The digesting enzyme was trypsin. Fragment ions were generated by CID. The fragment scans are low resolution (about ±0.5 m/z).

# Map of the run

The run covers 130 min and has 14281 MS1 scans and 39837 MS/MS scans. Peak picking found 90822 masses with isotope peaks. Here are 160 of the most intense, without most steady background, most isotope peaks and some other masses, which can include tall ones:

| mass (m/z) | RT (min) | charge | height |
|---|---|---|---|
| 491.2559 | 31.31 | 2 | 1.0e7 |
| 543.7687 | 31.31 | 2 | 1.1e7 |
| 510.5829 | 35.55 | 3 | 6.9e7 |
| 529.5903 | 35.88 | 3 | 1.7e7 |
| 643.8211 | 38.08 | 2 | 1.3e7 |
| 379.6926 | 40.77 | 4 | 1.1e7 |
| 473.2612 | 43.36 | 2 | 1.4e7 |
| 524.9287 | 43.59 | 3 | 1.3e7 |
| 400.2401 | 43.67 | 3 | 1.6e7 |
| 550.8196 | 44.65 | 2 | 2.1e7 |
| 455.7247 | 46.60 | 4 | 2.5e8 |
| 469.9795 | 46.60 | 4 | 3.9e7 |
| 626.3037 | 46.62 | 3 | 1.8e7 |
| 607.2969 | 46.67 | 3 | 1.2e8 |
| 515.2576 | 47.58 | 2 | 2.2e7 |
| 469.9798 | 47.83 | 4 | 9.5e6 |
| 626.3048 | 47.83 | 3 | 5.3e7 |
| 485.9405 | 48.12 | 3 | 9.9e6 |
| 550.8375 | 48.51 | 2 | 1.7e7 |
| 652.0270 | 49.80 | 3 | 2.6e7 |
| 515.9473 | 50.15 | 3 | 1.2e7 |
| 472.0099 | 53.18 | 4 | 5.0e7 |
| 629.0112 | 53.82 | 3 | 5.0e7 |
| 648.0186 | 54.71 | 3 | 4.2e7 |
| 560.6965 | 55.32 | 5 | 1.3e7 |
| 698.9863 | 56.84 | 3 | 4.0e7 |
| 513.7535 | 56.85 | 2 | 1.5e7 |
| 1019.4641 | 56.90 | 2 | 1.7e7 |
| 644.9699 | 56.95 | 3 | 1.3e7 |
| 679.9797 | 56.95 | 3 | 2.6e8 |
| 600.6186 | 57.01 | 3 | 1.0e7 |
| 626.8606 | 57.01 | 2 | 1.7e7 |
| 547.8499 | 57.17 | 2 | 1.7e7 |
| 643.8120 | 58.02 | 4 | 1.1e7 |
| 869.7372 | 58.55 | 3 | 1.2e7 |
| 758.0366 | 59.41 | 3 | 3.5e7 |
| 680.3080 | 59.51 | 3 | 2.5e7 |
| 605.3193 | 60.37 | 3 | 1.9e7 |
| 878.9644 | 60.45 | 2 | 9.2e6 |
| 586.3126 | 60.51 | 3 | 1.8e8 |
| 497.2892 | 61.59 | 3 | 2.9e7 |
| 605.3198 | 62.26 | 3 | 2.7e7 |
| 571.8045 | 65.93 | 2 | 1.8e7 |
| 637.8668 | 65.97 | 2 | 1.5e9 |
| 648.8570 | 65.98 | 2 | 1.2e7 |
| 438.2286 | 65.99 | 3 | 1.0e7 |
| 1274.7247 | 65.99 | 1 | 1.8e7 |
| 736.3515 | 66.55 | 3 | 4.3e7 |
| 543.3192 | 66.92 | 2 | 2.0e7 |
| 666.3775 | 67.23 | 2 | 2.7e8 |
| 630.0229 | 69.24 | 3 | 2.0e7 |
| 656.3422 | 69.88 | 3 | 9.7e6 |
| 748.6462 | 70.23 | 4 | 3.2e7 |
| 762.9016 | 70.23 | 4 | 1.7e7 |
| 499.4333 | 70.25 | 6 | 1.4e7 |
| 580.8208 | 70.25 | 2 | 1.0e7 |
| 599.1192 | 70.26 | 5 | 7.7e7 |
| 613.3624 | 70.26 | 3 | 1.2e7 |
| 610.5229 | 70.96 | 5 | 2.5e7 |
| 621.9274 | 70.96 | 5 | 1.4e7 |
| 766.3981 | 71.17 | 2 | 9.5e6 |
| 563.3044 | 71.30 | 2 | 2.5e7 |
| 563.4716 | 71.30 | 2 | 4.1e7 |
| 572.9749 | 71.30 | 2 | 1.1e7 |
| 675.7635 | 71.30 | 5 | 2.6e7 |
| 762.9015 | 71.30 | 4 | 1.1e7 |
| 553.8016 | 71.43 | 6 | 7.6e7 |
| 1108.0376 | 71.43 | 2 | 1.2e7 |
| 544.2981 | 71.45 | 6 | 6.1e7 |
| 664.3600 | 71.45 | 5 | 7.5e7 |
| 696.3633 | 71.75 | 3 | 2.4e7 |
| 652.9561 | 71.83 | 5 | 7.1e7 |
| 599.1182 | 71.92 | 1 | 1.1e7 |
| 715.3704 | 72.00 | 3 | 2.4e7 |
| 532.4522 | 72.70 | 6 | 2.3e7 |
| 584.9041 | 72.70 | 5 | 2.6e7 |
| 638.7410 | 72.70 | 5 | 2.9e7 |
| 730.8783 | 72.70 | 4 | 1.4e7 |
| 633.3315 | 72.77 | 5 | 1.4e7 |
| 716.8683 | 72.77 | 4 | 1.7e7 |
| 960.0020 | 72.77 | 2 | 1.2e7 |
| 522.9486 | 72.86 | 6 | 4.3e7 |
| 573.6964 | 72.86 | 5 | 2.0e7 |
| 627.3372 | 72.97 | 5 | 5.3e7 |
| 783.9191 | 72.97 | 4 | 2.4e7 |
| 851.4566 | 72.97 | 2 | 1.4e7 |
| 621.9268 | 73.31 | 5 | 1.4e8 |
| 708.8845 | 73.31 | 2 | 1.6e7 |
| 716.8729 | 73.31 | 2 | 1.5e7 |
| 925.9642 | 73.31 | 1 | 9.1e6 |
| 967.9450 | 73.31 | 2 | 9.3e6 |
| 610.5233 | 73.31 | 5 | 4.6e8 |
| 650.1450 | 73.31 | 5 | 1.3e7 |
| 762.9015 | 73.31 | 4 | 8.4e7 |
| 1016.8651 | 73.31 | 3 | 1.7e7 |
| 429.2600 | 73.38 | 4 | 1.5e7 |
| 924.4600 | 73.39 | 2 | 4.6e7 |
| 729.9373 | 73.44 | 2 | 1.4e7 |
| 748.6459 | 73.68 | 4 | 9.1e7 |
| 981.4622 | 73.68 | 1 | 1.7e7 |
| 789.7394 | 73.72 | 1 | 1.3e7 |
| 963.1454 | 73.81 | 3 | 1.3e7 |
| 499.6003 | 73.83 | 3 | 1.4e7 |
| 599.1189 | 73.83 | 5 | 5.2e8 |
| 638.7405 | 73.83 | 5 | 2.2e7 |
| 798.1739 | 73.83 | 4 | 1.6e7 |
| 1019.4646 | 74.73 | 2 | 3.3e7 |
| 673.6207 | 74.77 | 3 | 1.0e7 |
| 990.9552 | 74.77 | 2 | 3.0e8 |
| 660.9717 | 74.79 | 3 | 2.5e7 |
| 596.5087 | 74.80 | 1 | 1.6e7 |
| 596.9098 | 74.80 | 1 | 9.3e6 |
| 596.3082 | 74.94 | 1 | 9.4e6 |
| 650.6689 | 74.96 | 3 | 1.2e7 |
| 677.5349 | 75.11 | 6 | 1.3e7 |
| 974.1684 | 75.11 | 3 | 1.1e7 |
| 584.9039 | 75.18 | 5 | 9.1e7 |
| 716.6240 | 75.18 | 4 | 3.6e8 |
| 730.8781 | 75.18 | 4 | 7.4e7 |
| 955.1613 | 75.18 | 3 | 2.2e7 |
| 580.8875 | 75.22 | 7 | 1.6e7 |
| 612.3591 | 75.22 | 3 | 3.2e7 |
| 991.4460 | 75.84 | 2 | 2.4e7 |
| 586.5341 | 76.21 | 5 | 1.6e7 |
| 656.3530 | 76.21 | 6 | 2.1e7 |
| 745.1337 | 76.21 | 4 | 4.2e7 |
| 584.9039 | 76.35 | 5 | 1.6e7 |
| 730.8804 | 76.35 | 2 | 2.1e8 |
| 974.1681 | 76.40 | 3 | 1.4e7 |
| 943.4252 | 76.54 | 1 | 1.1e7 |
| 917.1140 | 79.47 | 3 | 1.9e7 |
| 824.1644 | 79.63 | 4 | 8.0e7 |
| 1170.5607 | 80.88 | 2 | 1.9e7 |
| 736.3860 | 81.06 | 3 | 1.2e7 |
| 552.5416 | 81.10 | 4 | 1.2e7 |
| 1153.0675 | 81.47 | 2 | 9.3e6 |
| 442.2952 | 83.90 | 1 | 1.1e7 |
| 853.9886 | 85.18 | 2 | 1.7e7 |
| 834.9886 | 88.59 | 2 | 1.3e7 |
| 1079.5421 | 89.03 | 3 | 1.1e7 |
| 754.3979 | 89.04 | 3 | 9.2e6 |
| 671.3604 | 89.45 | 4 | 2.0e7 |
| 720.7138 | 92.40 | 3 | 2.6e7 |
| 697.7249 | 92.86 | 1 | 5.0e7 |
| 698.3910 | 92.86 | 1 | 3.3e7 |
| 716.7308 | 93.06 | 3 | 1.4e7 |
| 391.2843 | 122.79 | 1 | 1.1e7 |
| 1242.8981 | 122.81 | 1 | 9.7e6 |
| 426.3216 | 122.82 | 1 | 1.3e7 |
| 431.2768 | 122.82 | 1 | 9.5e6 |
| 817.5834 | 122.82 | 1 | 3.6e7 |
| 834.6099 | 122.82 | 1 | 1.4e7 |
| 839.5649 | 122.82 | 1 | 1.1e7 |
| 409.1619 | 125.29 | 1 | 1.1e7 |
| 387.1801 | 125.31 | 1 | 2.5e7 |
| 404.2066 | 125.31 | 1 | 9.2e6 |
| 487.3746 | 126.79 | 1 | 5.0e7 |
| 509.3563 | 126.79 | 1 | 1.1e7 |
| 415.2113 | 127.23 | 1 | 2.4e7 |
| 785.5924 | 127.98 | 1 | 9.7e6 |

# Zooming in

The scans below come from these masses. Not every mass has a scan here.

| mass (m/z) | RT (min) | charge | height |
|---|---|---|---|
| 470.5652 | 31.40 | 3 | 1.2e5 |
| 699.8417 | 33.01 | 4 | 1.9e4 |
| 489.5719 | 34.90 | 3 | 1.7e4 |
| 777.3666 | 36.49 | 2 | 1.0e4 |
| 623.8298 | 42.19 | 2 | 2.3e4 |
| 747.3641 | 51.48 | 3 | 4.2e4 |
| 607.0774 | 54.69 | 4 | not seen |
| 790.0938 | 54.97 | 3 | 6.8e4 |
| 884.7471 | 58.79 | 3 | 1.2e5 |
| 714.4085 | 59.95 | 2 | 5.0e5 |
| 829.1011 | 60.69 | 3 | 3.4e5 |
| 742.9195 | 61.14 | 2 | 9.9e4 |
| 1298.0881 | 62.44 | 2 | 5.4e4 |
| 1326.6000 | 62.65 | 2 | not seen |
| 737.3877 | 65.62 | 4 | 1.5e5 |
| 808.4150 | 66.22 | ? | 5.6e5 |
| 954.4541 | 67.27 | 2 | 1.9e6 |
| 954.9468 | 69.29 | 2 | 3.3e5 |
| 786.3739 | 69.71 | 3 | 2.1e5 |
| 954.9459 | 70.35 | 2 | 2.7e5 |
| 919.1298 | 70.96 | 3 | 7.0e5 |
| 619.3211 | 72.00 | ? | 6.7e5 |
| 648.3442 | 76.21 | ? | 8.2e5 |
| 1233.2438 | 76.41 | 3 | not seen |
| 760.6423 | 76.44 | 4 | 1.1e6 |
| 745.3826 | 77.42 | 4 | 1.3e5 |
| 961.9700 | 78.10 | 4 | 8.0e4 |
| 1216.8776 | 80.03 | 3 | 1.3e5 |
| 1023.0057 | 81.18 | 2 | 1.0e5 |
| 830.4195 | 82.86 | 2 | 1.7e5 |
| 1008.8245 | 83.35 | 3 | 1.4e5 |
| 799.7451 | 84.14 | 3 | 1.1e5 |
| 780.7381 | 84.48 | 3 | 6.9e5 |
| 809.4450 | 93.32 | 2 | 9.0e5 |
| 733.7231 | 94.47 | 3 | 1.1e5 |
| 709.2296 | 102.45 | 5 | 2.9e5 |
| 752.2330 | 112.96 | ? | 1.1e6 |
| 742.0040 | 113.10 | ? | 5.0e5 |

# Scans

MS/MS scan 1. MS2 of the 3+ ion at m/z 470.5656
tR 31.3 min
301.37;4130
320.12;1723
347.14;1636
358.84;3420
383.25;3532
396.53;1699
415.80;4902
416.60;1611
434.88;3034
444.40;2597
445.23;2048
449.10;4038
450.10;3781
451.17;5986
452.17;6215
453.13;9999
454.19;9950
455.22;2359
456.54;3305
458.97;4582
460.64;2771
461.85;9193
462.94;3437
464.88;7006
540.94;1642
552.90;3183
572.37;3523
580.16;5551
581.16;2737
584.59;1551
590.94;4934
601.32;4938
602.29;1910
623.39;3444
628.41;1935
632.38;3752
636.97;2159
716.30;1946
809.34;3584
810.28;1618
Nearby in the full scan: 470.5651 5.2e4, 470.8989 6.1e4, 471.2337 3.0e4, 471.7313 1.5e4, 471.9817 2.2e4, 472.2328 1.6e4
First choice: HEALENDFAVHK - 99%
Fragment matches: 320.12 [b3-H2O] | 358.84 [y6²⁺] | 383.25 [y3] | 415.80 [y7²⁺] | 451.17 [b4] | 454.19 [y4] | 455.22 [y4 iso1] | 572.37 [y10²⁺] | 580.16 [b5] | 581.16 [b5 iso1] | 601.32 [y5] | 602.29 [y5 iso1] | 632.38 [b11²⁺] | 636.97 [y11²⁺] | 716.30 [y6] | 809.34 [b7] | 810.28 [b7 iso1]

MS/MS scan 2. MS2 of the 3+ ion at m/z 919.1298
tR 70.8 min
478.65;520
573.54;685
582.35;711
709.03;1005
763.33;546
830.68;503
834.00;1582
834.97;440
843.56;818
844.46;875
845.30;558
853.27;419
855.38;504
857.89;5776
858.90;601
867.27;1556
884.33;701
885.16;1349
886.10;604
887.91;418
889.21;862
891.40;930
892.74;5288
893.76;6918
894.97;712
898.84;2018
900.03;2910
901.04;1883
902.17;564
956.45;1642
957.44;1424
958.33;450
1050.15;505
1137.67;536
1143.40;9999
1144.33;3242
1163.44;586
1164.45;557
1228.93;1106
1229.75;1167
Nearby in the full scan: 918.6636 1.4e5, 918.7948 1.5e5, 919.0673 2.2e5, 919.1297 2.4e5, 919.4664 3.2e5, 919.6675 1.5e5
First choice: unknown

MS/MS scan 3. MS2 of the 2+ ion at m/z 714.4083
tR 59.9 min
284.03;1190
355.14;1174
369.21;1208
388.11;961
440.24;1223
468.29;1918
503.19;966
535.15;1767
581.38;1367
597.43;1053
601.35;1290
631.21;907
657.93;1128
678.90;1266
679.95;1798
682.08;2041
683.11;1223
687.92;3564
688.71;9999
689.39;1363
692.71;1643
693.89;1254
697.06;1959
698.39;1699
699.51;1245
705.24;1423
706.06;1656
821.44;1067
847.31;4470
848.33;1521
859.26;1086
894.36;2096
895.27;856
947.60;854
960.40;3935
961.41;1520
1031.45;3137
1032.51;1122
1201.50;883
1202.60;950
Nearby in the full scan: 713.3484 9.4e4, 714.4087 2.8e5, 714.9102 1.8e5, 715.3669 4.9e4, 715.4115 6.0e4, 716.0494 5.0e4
First choice: ILGLAIESQDAGIK - 99%
Fragment matches: 284.03 [b3] | 369.21 [a4] | 388.11 [y4] | 440.24 [a5] | 468.29 [b5] | 503.19 [y5] | 581.38 [b6] | 601.35 [y12²⁺] | 631.21 [y6] | 657.93 [y13²⁺] | 705.24 [precursor-H2O²⁺] | 847.31 [y8] | 848.33 [y8 iso1] | 960.40 [y9] | 961.41 [y9 iso1] | 1031.45 [y10] | 1032.51 [y10 iso1] | 1201.50 [y12]

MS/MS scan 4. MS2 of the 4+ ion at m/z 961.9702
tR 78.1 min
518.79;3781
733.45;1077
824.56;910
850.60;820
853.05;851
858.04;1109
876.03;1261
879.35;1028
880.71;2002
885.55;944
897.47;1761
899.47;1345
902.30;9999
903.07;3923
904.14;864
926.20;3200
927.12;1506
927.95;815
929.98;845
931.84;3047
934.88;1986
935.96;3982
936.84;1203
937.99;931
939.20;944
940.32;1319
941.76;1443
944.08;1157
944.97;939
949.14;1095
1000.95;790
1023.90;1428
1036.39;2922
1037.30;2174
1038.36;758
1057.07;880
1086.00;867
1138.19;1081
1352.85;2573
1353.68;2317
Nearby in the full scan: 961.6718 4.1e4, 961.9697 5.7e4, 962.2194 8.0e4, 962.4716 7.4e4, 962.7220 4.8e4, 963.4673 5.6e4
First choice: (cam)-LVLNKNPVNYFAEVEQMAFDPSNMPPGIEPSPDK - 25%; or LVLNKNPVNYFAEVEQM(cam)AFDPSNMPPGIEPSPDK - 5%
Too few site-determining ions to place the modification firmly.
Fragment matches under the best match: 518.79 [y10²⁺] | 733.45 [y14²⁺] | 1023.90 [b17²⁺] | 1036.39 [y10] | 1037.30 [y10 iso1]

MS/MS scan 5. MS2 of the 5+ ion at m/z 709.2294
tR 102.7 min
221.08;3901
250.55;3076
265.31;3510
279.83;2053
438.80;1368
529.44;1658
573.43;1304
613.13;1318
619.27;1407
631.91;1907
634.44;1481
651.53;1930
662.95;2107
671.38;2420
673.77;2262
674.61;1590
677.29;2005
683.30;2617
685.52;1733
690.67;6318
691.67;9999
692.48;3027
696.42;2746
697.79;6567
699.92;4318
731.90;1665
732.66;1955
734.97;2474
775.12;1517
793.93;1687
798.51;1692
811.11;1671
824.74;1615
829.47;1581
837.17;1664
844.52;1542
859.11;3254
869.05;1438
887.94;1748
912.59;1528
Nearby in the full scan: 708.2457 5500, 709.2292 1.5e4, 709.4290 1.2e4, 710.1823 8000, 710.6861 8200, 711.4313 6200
First choice: FKNLLGNPQASVAQLIVTVILGLIIGAIYFDLK - 35%
Fragment matches: 685.52 [y5] | 734.97 [b14²⁺] | 775.12 [y14²⁺] | 798.51 [y6] | 824.74 [y15²⁺]

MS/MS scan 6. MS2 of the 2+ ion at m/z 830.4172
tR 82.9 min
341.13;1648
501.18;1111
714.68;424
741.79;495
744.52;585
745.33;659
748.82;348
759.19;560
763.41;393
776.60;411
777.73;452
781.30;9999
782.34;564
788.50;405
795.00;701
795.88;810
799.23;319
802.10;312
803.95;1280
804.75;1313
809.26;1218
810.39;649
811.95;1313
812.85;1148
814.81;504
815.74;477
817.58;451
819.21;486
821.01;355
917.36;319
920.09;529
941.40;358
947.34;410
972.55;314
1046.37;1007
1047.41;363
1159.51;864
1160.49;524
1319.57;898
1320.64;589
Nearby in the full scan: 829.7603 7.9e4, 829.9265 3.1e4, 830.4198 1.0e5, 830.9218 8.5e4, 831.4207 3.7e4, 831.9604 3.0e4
First choice: (cam)-IEEFLEEVLC(cam)PPK - 40%
Fragment matches: 341.13 [y3] | 501.18 [y4] | 745.33 [y12²⁺] | 947.34 [b7] | 1046.37 [b8] | 1047.41 [b8 iso1] | 1159.51 [b9] | 1160.49 [b9 iso1] | 1319.57 [b10] | 1320.64 [b10 iso1]

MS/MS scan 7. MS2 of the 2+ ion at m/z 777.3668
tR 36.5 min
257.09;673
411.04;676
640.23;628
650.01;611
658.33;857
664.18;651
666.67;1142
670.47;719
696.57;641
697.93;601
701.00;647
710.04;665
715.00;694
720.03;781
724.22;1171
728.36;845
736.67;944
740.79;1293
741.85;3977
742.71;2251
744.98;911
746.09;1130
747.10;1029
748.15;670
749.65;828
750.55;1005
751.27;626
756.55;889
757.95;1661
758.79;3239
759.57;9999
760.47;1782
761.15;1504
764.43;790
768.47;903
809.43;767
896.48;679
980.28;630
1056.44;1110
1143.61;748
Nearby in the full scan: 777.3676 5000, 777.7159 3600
First choice: (cam)-AGALQC(cam)SPSDVYTK - 35%
Fragment matches: 257.09 [b3] | 640.23 [b6-H2O] | 658.33 [b6] | 728.36 [b7-NH3] | 768.47 [precursor-H2O²⁺] | 809.43 [y7] | 896.48 [y8] | 1056.44 [y9] | 1143.61 [b11]

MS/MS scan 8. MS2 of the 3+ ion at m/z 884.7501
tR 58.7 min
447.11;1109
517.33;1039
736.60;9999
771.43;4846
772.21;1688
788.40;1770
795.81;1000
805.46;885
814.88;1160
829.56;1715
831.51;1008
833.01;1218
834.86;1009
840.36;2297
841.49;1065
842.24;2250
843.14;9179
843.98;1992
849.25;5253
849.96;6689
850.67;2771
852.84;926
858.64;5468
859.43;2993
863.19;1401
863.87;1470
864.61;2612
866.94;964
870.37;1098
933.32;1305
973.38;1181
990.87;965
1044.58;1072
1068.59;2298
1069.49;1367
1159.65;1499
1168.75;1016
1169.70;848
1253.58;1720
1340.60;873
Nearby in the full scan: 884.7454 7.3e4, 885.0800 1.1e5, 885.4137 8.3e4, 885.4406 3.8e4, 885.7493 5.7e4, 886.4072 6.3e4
First choice: (cam)-AHEPTYFTVDC(cam)TEAGQGDVSIGIK - 20%; or AH(cam)EPTYFTVDC(cam)TEAGQGDVSIGIK - 5%
Too few site-determining ions to place the modification firmly.
Fragment matches under the best match: 517.33 [y5] | 771.43 [y8-NH3] | 788.40 [y8] | 795.81 [b13-H2O²⁺] | 831.51 [b14-H2O²⁺] | 840.36 [b14²⁺] | 842.24 [y23³⁺] | 933.32 [b16²⁺] | 973.38 [y10] | 1044.58 [y11] | 1068.59 [b19²⁺] | 1159.65 [b21-H2O²⁺] | 1168.75 [b21²⁺] | 1253.58 [b23²⁺ or y23-H2O²⁺]

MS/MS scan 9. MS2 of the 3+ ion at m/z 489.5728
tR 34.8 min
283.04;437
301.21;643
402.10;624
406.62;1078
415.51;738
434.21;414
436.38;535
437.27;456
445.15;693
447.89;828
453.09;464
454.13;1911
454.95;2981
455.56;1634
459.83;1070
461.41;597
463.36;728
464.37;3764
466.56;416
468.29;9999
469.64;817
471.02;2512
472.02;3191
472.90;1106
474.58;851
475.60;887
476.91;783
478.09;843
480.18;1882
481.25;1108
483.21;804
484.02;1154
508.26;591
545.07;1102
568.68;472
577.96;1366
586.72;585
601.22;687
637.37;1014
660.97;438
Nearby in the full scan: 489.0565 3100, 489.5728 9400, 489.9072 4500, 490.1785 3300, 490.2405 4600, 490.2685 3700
First choice: (cam)-HEALENDFAVHK - 30%; or H(cam)EALENDFAVHK - 5%
Too few site-determining ions to place the modification firmly.
Fragment matches under the best match: 454.13 [y4] | 480.18 [y8²⁺ or a4] | 508.26 [b4] | 601.22 [y5] | 637.37 [b5] | 660.97 [b11²⁺]

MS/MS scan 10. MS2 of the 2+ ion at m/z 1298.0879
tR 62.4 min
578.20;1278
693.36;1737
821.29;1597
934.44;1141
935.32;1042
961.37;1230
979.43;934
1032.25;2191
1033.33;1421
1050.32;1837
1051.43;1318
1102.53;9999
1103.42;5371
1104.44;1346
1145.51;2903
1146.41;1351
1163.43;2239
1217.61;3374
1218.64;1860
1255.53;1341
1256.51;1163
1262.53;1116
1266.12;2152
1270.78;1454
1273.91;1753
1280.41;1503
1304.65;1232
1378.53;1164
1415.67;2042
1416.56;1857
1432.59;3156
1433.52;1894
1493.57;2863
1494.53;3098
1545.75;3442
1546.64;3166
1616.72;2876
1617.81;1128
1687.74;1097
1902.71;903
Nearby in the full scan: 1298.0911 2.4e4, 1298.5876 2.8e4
First choice: GTEFAESADAALQSDPALQDAGDTSK - 90%
Fragment matches: 578.20 [y6] | 693.36 [y7] | 821.29 [y8] | 934.44 [y9] | 961.37 [b10-H2O] | 979.43 [b10] | 1032.25 [b11-H2O] | 1033.33 [b11-H2O iso1] | 1050.32 [b11] | 1051.43 [b11 iso1] | 1102.53 [y11] | 1103.42 [y11 iso1] | 1145.51 [b12-H2O or y23-H2O²⁺] | 1163.43 [b12] | 1217.61 [y12] | 1218.64 [y12 iso1] | 1304.65 [y13] | 1378.53 [b14] | 1415.67 [y14-NH3] | 1416.56 [y14-NH3 iso1] | 1432.59 [y14] | 1433.52 [y14 iso1] | 1493.57 [b15] | 1494.53 [b15 iso1] | 1545.75 [y15] | 1546.64 [y15 iso1] | 1616.72 [y16] | 1617.81 [y16 iso1] | 1687.74 [y17] | 1902.71 [b19]

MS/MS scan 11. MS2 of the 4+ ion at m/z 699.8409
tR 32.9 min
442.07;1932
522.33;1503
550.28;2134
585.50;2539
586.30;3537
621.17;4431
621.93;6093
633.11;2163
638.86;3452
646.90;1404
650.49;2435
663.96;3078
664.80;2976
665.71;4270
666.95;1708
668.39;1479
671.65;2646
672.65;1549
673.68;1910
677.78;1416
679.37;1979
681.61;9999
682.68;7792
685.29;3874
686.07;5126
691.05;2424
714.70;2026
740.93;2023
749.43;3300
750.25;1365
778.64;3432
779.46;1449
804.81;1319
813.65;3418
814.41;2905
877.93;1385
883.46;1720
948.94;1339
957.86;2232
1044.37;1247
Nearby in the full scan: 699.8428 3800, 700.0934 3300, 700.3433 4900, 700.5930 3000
First choice: ALRDQAEVC(cam)QQQQAAPVDEAGREAR - 90%
Fragment matches: 522.33 [b9²⁺] | 550.28 [y10²⁺] | 621.17 [y12²⁺] | 638.86 [y17³⁺] | 650.49 [b11²⁺] | 685.29 [y13²⁺] | 714.70 [b12²⁺ or y19³⁺] | 749.43 [y14²⁺] | 778.64 [b13²⁺] | 813.65 [y15²⁺] | 877.93 [y16²⁺] | 883.46 [b8] | 957.86 [y17²⁺]

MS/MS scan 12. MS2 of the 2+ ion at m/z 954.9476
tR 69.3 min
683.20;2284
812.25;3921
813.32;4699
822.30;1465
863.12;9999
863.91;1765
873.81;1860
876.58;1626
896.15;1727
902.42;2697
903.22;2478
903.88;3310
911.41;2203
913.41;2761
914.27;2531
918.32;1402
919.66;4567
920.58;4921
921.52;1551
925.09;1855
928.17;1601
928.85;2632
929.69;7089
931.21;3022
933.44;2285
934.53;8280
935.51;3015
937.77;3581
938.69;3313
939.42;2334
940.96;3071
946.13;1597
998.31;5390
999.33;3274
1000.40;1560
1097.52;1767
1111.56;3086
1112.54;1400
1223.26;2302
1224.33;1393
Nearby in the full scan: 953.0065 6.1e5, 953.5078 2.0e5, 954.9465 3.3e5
First choice: AIVGN(deam)NDLLWEDYEEK - 55%; or AIVGNN(deam)DLLWEDYEEK - 40%
Too few site-determining ions to place the modification firmly.
Fragment matches under the best match: 683.20 [y5] | 812.25 [y6] | 813.32 [y13²⁺] | 863.12 [y14²⁺] | 911.41 [b9] | 919.66 [y15²⁺] | 946.13 [precursor-H2O²⁺] | 998.31 [y7] | 999.33 [y7 iso1] | 1097.52 [b10] | 1111.56 [y8] | 1112.54 [y8 iso1]

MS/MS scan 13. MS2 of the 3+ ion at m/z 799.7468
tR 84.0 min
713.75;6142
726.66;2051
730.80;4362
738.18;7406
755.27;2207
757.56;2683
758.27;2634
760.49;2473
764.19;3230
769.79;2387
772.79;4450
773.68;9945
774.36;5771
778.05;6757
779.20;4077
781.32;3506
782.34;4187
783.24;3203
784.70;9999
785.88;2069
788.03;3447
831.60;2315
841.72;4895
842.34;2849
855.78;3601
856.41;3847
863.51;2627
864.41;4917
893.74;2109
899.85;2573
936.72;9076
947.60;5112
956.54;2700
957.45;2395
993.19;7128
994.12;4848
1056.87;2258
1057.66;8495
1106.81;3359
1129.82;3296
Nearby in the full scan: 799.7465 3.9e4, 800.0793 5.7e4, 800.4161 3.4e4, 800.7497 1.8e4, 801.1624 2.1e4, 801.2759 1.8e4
First choice: ANVQLQQYLADLH(cam)EAEAWIK - 15%; or ANVQLQQYLADLHEAE(cam)AWIK - 15%; or ANVQLQQYLAD(cam)LHEAEAWIK - 5%
Too few site-determining ions to place the modification firmly.
Fragment matches under the best match: 782.34 [b7] | 863.51 [y14-H2O²⁺] | 936.72 [y15²⁺] | 993.19 [y16²⁺] | 1056.87 [y17²⁺] | 1106.81 [y18²⁺]

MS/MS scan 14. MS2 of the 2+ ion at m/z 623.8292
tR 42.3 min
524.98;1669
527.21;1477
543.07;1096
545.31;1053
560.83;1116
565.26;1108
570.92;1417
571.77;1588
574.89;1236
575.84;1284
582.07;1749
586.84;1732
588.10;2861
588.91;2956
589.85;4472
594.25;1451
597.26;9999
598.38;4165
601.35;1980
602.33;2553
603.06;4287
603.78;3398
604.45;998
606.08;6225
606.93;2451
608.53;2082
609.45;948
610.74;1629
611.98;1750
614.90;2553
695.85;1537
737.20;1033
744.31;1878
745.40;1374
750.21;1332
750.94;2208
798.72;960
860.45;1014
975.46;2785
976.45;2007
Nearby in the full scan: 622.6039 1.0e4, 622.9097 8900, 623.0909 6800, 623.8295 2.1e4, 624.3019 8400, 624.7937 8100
First choice: (cam)-TIDDLEDKLK - 60%
Fragment matches: 597.26 [b5-H2O] | 598.38 [b5-H2O iso1] | 614.90 [precursor-H2O²⁺] | 744.31 [b6] | 860.45 [y7] | 975.46 [y8] | 976.45 [y8 iso1]

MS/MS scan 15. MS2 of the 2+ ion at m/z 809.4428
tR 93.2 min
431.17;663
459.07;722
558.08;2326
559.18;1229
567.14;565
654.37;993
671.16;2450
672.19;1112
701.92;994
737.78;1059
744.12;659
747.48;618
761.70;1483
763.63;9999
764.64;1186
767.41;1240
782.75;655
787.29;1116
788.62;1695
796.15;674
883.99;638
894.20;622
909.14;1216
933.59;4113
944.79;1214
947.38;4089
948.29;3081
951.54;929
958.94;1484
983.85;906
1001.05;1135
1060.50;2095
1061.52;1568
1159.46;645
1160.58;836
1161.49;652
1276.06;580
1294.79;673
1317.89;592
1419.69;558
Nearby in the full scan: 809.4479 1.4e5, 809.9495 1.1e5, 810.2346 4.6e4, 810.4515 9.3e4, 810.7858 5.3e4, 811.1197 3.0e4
First choice: (cam)-SAGWVIPIGLLFC(cam)K - 35%
Fragment matches: 431.17 [a4] | 459.07 [b4] | 558.08 [b5] | 567.14 [y4] | 671.16 [b6] | 672.19 [b6 iso1] | 701.92 [y12²⁺] | 737.78 [y13²⁺] | 947.38 [y8] | 948.29 [y8 iso1] | 1060.50 [y9] | 1061.52 [y9 iso1] | 1159.46 [y10]

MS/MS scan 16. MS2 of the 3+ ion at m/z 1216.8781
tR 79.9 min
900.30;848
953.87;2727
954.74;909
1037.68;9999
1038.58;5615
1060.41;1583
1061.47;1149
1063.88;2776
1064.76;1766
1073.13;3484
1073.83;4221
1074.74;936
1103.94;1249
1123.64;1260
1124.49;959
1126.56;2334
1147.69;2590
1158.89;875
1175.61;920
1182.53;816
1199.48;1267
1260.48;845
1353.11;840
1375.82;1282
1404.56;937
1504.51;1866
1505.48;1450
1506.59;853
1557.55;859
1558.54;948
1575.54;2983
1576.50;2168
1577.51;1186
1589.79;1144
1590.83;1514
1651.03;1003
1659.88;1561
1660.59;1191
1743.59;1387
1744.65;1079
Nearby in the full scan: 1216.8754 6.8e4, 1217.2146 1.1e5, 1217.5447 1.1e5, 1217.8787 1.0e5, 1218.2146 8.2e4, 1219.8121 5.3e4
First choice: GNDAIQC(cam)ADSGQWTAPAPFC(cam)EALQC(cam)PEFPVPSK - 90%
Fragment matches: 900.30 [y8] | 953.87 [y16²⁺] | 1037.68 [y18²⁺] | 1060.41 [y9] | 1061.47 [y9 iso1] | 1073.13 [y19²⁺] | 1123.64 [y20²⁺] | 1199.48 [b12-H2O] | 1353.11 [y24²⁺] | 1504.51 [b14] | 1505.48 [b14 iso1] | 1557.55 [b15-H2O] | 1558.54 [b15-NH3] | 1575.54 [b15] | 1576.50 [b15 iso1] | 1589.79 [y28²⁺] | 1659.88 [b30²⁺] | 1743.59 [b17] | 1744.65 [b17 iso1]

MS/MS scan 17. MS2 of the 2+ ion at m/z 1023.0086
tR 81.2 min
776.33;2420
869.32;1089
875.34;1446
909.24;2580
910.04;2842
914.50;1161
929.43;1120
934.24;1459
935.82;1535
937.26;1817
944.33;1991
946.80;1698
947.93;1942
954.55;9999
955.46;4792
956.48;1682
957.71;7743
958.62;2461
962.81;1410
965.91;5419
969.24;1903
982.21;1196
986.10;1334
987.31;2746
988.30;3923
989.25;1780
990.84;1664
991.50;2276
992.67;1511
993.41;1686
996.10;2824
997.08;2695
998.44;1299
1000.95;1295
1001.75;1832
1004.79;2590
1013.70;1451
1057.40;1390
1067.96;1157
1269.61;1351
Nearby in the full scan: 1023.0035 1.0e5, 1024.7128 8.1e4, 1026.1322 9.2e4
First choice: (cam)-VAGTGEGGLEELVEELNSGK - 35%
Fragment matches: 776.33 [y7] | 875.34 [y8] | 988.30 [y9] | 989.25 [y9 iso1] | 1057.40 [b11] | 1269.61 [b13]

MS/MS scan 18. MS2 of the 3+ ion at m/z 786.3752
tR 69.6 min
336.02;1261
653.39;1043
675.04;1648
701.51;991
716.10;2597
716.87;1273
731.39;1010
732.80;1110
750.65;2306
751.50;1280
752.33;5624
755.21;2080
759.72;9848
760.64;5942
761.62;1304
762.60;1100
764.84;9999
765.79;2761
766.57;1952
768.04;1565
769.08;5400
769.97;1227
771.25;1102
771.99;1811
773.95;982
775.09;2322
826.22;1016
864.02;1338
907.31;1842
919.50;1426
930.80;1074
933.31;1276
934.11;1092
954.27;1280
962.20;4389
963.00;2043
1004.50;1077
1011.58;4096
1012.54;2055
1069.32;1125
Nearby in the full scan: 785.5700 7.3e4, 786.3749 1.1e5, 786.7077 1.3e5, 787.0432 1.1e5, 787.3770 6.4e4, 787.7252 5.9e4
First choice: (cam)-YDVGGGERFDSLTDLVEHYK - 35%
Fragment matches: 336.02 [b2] | 933.31 [y16²⁺] | 962.20 [y17²⁺] | 1004.50 [y8] | 1011.58 [y18²⁺] | 1069.32 [y19²⁺]

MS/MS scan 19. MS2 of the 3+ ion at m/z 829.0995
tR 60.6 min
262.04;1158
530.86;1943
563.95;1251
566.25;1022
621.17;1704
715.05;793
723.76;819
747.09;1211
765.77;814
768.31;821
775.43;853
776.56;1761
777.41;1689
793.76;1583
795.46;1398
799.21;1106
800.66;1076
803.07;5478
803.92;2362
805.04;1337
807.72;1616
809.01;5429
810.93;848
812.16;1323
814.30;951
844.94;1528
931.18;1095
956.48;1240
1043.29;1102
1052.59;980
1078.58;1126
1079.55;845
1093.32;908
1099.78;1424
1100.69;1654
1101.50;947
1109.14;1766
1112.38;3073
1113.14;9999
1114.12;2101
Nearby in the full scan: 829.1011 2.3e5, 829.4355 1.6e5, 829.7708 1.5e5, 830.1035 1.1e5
First choice: (cam)-LVIIEGDLERTEERAELAESR - 25%
Fragment matches: 262.04 [y2] | 530.86 [y9²⁺] | 563.95 [y14³⁺] | 621.17 [y16³⁺] | 715.05 [y12-H2O²⁺] | 723.76 [y12²⁺] | 775.43 [y7] | 844.94 [y14²⁺] | 931.18 [y16²⁺] | 956.48 [b16²⁺] | 1099.78 [y19-H2O²⁺] | 1112.38 [b19²⁺]

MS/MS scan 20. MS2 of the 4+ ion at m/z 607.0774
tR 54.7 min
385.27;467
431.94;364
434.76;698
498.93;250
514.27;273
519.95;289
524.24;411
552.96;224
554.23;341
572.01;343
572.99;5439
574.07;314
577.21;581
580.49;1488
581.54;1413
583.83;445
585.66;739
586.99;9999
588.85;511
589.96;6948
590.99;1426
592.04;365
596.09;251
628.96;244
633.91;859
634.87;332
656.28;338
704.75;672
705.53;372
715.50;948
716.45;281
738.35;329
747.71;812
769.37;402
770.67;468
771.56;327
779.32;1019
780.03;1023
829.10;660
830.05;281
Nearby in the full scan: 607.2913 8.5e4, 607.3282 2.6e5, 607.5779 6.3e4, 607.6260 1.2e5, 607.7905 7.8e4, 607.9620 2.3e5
First choice: RELQELVQYPVEH(cam)PDKFLK - 20%; or RELQELVQYPVE(cam)HPDKFLK - 10%
Too few site-determining ions to place the modification firmly.
Fragment matches under the best match: 580.49 [b9²⁺] | 628.96 [b10²⁺] | 633.91 [y10²⁺ or y15³⁺] | 656.28 [b5] | 715.50 [y11²⁺] | 747.71 [y6] | 769.37 [b6] | 779.32 [y12²⁺] | 829.10 [y13²⁺]

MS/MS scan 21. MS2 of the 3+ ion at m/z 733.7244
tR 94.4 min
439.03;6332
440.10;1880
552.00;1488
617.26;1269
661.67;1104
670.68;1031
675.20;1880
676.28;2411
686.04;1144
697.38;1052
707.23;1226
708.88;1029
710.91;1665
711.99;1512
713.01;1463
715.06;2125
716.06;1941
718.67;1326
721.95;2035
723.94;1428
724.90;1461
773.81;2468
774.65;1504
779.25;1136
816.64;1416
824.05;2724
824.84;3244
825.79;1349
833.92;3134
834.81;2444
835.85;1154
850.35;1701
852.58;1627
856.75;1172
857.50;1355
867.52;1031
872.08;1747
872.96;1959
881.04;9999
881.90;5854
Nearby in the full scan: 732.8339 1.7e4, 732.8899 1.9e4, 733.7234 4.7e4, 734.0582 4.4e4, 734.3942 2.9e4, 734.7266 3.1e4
First choice: unidentified

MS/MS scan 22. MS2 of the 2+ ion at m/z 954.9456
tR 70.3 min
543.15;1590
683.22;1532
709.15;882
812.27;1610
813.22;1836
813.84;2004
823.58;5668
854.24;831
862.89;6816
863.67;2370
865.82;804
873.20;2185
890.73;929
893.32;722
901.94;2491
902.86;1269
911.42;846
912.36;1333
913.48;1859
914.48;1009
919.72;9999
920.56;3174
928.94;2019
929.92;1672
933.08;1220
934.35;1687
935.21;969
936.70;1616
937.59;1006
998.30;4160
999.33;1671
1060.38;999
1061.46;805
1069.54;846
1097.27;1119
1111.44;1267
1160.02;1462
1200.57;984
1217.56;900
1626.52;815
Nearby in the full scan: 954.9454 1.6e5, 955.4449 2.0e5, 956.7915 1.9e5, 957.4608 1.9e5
First choice: AIVGNN(deam)DLLWEDYEEK - 45%; or AIVGN(deam)NDLLWEDYEEK - 40%
Too few site-determining ions to place the modification firmly.
Fragment matches under the best match: 683.22 [y5] | 812.27 [y6] | 813.84 [y13²⁺] | 862.89 [y14²⁺] | 893.32 [b9-H2O] | 911.42 [b9] | 919.72 [y15²⁺] | 998.30 [y7] | 999.33 [y7 iso1] | 1069.54 [a10] | 1111.44 [y8]

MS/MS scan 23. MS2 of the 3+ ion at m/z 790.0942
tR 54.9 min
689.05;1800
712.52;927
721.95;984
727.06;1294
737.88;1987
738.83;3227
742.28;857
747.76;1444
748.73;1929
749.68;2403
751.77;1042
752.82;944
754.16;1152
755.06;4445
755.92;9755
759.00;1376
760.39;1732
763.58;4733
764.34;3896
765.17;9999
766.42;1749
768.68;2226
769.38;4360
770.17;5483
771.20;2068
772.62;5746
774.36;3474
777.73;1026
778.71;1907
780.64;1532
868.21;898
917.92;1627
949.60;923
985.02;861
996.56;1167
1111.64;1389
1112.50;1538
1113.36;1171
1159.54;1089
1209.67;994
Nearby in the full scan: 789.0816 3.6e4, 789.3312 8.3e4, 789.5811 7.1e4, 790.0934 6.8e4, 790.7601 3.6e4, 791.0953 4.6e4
First choice: RELQELVQYPVEHPDKFLK - 90%
Fragment matches: 769.38 [b6] | 917.92 [b15²⁺] | 996.56 [b8] | 1111.64 [b18²⁺] | 1112.50 [y9] | 1113.36 [y9 iso1] | 1159.54 [b9] | 1209.67 [y10]

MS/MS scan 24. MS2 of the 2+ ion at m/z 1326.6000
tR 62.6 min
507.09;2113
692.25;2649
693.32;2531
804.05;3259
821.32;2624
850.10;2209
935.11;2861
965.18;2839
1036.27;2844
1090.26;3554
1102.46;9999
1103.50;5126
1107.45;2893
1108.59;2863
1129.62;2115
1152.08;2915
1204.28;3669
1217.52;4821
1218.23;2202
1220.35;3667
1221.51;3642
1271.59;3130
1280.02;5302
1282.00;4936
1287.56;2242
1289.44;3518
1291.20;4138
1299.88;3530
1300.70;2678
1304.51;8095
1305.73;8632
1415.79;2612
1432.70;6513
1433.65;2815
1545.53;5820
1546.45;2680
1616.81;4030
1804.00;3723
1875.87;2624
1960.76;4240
First choice: (cam)-GTEFAESADAALQSDPALQDAGDTSK - 20%; or GTE(cam)FAESADAALQSDPALQDAGDTSK - 5%; or GTEFAE(cam)SADAALQSDPALQDAGDTSK - 5%
Too few site-determining ions to place the modification firmly.
Fragment matches under the best match: 507.09 [y5] | 692.25 [b6] | 821.32 [y8] | 850.10 [b8] | 965.18 [b9] | 1036.27 [b10] | 1102.46 [y11] | 1103.50 [y11 iso1] | 1107.45 [b11] | 1217.52 [y12] | 1220.35 [b12] | 1287.56 [y13-NH3] | 1304.51 [y13] | 1432.70 [y14] | 1433.65 [y14 iso1] | 1545.53 [y15] | 1546.45 [y15 iso1] | 1616.81 [y16] | 1960.76 [y20]

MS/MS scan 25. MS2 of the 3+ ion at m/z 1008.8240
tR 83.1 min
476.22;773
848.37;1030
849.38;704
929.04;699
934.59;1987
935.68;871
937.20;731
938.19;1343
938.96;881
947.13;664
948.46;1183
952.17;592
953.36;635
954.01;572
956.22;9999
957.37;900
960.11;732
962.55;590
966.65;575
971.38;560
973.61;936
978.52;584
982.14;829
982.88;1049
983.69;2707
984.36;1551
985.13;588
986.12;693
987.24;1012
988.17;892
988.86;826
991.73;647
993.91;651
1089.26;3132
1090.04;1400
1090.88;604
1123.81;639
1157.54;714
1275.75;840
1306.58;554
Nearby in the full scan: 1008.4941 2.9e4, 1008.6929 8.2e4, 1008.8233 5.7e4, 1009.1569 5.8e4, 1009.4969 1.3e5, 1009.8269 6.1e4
First choice: IFEC(cam)QGLPIVN(deam)GQC(cam)DPYATVTLAGPFR - 25%
Fragment matches: 476.22 [y4] | 848.37 [b7 or y15²⁺] | 934.59 [y17²⁺] | 984.36 [y18²⁺] | 1089.26 [y20²⁺] | 1157.54 [b10]

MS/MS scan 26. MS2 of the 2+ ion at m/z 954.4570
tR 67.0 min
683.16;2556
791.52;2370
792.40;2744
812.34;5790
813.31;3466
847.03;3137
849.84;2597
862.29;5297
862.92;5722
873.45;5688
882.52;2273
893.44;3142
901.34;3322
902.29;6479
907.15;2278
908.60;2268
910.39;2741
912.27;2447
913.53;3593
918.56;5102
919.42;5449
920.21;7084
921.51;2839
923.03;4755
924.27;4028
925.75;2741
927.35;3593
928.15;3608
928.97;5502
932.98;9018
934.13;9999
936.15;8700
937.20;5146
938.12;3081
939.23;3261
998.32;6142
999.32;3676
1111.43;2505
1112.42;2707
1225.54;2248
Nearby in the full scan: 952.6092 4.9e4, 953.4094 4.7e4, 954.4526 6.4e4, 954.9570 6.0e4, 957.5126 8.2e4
First choice: AIVGNNDLLWEDYEEK - 90%
Fragment matches: 683.16 [y5] | 812.34 [y6] | 813.31 [y6 iso1] | 882.52 [a9] | 910.39 [b9] | 998.32 [y7] | 999.32 [y7 iso1] | 1111.43 [y8] | 1225.54 [b11]

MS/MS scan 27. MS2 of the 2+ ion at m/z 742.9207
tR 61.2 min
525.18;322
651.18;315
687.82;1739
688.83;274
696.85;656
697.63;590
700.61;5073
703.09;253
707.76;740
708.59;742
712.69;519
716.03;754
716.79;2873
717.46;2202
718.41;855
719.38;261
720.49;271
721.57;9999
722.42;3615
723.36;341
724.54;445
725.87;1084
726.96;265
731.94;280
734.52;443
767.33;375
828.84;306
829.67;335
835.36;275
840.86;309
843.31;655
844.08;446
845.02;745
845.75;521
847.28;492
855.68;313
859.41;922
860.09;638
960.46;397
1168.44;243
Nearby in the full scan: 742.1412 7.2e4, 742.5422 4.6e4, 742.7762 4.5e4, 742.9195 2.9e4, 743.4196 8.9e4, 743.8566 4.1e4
First choice: (cam)-ILGLAIESQDAGIK - 40%
Fragment matches: 525.18 [b5] | 767.33 [b7] | 847.28 [y8] | 960.46 [y9] | 1168.44 [b11]

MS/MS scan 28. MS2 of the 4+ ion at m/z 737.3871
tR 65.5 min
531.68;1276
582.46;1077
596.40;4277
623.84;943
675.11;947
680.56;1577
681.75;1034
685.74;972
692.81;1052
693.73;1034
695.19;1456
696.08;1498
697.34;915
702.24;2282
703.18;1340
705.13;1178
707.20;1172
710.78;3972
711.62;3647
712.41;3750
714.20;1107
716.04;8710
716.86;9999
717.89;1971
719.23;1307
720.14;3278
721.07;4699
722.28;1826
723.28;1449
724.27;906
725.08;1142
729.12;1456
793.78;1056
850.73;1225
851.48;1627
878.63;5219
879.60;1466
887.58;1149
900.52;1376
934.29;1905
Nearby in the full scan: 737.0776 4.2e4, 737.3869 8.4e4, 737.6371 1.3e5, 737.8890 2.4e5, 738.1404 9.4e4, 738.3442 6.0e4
First choice: (cam)-RLEGELVAHEPAVQNVLDTAESLRDK - 15%; or RLEGELVAH(cam)EPAVQNVLDTAESLRDK - 15%
Too few site-determining ions to place the modification firmly.
Fragment matches under the best match: 596.40 [b10²⁺] | 680.56 [b12²⁺] | 721.07 [b13-H2O²⁺] | 878.63 [y16²⁺] | 900.52 [b16²⁺]

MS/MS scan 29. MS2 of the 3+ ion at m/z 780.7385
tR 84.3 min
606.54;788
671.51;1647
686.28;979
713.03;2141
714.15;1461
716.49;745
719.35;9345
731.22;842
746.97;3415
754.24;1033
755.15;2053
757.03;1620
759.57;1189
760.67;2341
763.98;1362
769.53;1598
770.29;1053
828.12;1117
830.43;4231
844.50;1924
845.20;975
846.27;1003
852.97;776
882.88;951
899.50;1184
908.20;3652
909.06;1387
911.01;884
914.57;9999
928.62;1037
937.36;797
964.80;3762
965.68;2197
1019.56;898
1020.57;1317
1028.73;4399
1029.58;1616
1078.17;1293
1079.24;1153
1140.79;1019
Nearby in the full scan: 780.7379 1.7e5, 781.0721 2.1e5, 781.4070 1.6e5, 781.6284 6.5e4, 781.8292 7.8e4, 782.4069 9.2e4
First choice: ANVQLQQYLADLHEAEAWIK - 90%
Fragment matches: 606.54 [y10²⁺] | 686.28 [y17³⁺] | 719.35 [y18³⁺] | 846.27 [y7] | 908.20 [y15²⁺] | 964.80 [y16²⁺] | 1028.73 [y17²⁺] | 1078.17 [y18²⁺]

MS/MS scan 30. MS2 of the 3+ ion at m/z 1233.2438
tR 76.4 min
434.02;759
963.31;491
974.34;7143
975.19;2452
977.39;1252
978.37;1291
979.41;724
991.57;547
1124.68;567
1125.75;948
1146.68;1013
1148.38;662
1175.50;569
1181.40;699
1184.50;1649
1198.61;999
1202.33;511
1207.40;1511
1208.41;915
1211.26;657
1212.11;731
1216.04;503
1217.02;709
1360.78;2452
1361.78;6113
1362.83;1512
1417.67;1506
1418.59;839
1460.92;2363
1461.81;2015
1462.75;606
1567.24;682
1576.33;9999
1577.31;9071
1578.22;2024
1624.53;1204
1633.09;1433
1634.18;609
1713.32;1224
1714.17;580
First choice: C(cam)LC(cam)LPGYIPSDKPNYC(cam)TPLN(deam)SALNLDKESDLE - 25%; or C(cam)LC(cam)LPGYIPSDKPN(deam)YC(cam)TPLNSALNLDKESDLE - 20%
Too few site-determining ions to place the modification firmly.
Fragment matches under the best match: 434.02 [b3] | 977.39 [b8] | 1125.75 [b19²⁺] | 1146.68 [b30³⁺] | 1175.50 [y10] | 1184.50 [b31³⁺] | 1417.67 [y25²⁺] | 1567.24 [y28-H2O²⁺] | 1576.33 [y28²⁺] | 1633.09 [y29²⁺]

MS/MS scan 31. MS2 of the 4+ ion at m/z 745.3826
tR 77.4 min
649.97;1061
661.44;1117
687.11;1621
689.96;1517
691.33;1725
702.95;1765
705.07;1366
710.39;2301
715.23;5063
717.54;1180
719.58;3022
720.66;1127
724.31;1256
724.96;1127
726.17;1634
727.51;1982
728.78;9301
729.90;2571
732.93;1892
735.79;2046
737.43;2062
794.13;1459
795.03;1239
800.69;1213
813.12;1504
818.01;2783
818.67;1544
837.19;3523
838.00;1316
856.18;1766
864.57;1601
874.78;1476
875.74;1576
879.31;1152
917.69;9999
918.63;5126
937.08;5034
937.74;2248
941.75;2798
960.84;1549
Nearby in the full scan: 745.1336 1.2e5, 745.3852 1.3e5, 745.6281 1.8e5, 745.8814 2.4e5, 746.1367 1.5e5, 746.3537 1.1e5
First choice: no reliable match

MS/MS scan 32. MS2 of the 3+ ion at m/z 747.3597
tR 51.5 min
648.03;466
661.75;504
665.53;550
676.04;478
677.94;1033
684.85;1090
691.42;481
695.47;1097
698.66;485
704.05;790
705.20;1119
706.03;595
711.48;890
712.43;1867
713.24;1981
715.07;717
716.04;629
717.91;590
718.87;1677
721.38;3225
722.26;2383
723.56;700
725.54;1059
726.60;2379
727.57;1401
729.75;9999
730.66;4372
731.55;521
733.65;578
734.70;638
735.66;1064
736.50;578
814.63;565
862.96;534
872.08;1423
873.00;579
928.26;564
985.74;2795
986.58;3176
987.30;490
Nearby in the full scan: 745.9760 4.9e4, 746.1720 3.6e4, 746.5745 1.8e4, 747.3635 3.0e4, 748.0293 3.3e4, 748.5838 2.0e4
First choice: NGVDINTC(cam)NQNGLN(deam)GLHLASK - 20%; or NGVDINTC(cam)NQN(deam)GLNGLHLASK - 15%
Too few site-determining ions to place the modification firmly.
Fragment matches under the best match: 725.54 [y7] | 814.63 [y15²⁺] | 985.74 [y18²⁺]

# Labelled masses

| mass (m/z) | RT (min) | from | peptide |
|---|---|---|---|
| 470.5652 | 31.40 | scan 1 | HEALENDFAVHK |
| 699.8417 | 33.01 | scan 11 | ALRDQAEVC(cam)QQQQAAPVDEAGREAR |
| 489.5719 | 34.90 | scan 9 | (cam)-HEALENDFAVHK (only a guess) |
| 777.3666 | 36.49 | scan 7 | (cam)-AGALQC(cam)SPSDVYTK (only a guess) |
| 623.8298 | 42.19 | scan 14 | (cam)-TIDDLEDKLK (uncertain) |
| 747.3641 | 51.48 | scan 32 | NGVDINTC(cam)NQNGLN(deam)GLHLASK (only a guess) |
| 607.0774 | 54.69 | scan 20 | RELQELVQYPVEH(cam)PDKFLK (only a guess) |
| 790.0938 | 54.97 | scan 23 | RELQELVQYPVEHPDKFLK |
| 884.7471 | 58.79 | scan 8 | (cam)-AHEPTYFTVDC(cam)TEAGQGDVSIGIK (only a guess) |
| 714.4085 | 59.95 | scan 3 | ILGLAIESQDAGIK |
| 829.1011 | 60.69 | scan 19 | (cam)-LVIIEGDLERTEERAELAESR (only a guess) |
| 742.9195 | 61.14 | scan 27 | (cam)-ILGLAIESQDAGIK (only a guess) |
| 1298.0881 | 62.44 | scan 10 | GTEFAESADAALQSDPALQDAGDTSK |
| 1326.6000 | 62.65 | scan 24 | (cam)-GTEFAESADAALQSDPALQDAGDTSK (only a guess) |
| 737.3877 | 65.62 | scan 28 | (cam)-RLEGELVAHEPAVQNVLDTAESLRDK (only a guess) |
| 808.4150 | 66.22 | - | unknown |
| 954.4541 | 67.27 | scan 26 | AIVGNNDLLWEDYEEK |
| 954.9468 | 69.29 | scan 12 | AIVGN(deam)NDLLWEDYEEK (site uncertain) |
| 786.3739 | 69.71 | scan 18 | (cam)-YDVGGGERFDSLTDLVEHYK (only a guess) |
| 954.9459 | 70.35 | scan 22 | AIVGNN(deam)DLLWEDYEEK (site uncertain) |
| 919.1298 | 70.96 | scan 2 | unknown |
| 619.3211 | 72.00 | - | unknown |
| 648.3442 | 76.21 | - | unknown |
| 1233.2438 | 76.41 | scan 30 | C(cam)LC(cam)LPGYIPSDKPNYC(cam)TPLN(deam)SALNLDKESDLE (only a guess) |
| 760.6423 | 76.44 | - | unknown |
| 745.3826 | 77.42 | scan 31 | unknown |
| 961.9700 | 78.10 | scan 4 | (cam)-LVLNKNPVNYFAEVEQMAFDPSNMPPGIEPSPDK (only a guess) |
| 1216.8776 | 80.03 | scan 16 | GNDAIQC(cam)ADSGQWTAPAPFC(cam)EALQC(cam)PEFPVPSK |
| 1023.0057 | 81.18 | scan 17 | (cam)-VAGTGEGGLEELVEELNSGK (only a guess) |
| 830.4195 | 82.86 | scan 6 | (cam)-IEEFLEEVLC(cam)PPK (only a guess) |
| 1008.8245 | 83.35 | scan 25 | IFEC(cam)QGLPIVN(deam)GQC(cam)DPYATVTLAGPFR (only a guess) |
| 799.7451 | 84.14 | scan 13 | ANVQLQQYLADLH(cam)EAEAWIK (only a guess) |
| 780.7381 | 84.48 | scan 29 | ANVQLQQYLADLHEAEAWIK |
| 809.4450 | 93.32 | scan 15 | (cam)-SAGWVIPIGLLFC(cam)K (only a guess) |
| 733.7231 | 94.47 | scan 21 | unknown |
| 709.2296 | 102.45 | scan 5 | FKNLLGNPQASVAQLIVTVILGLIIGAIYFDLK (only a guess) |
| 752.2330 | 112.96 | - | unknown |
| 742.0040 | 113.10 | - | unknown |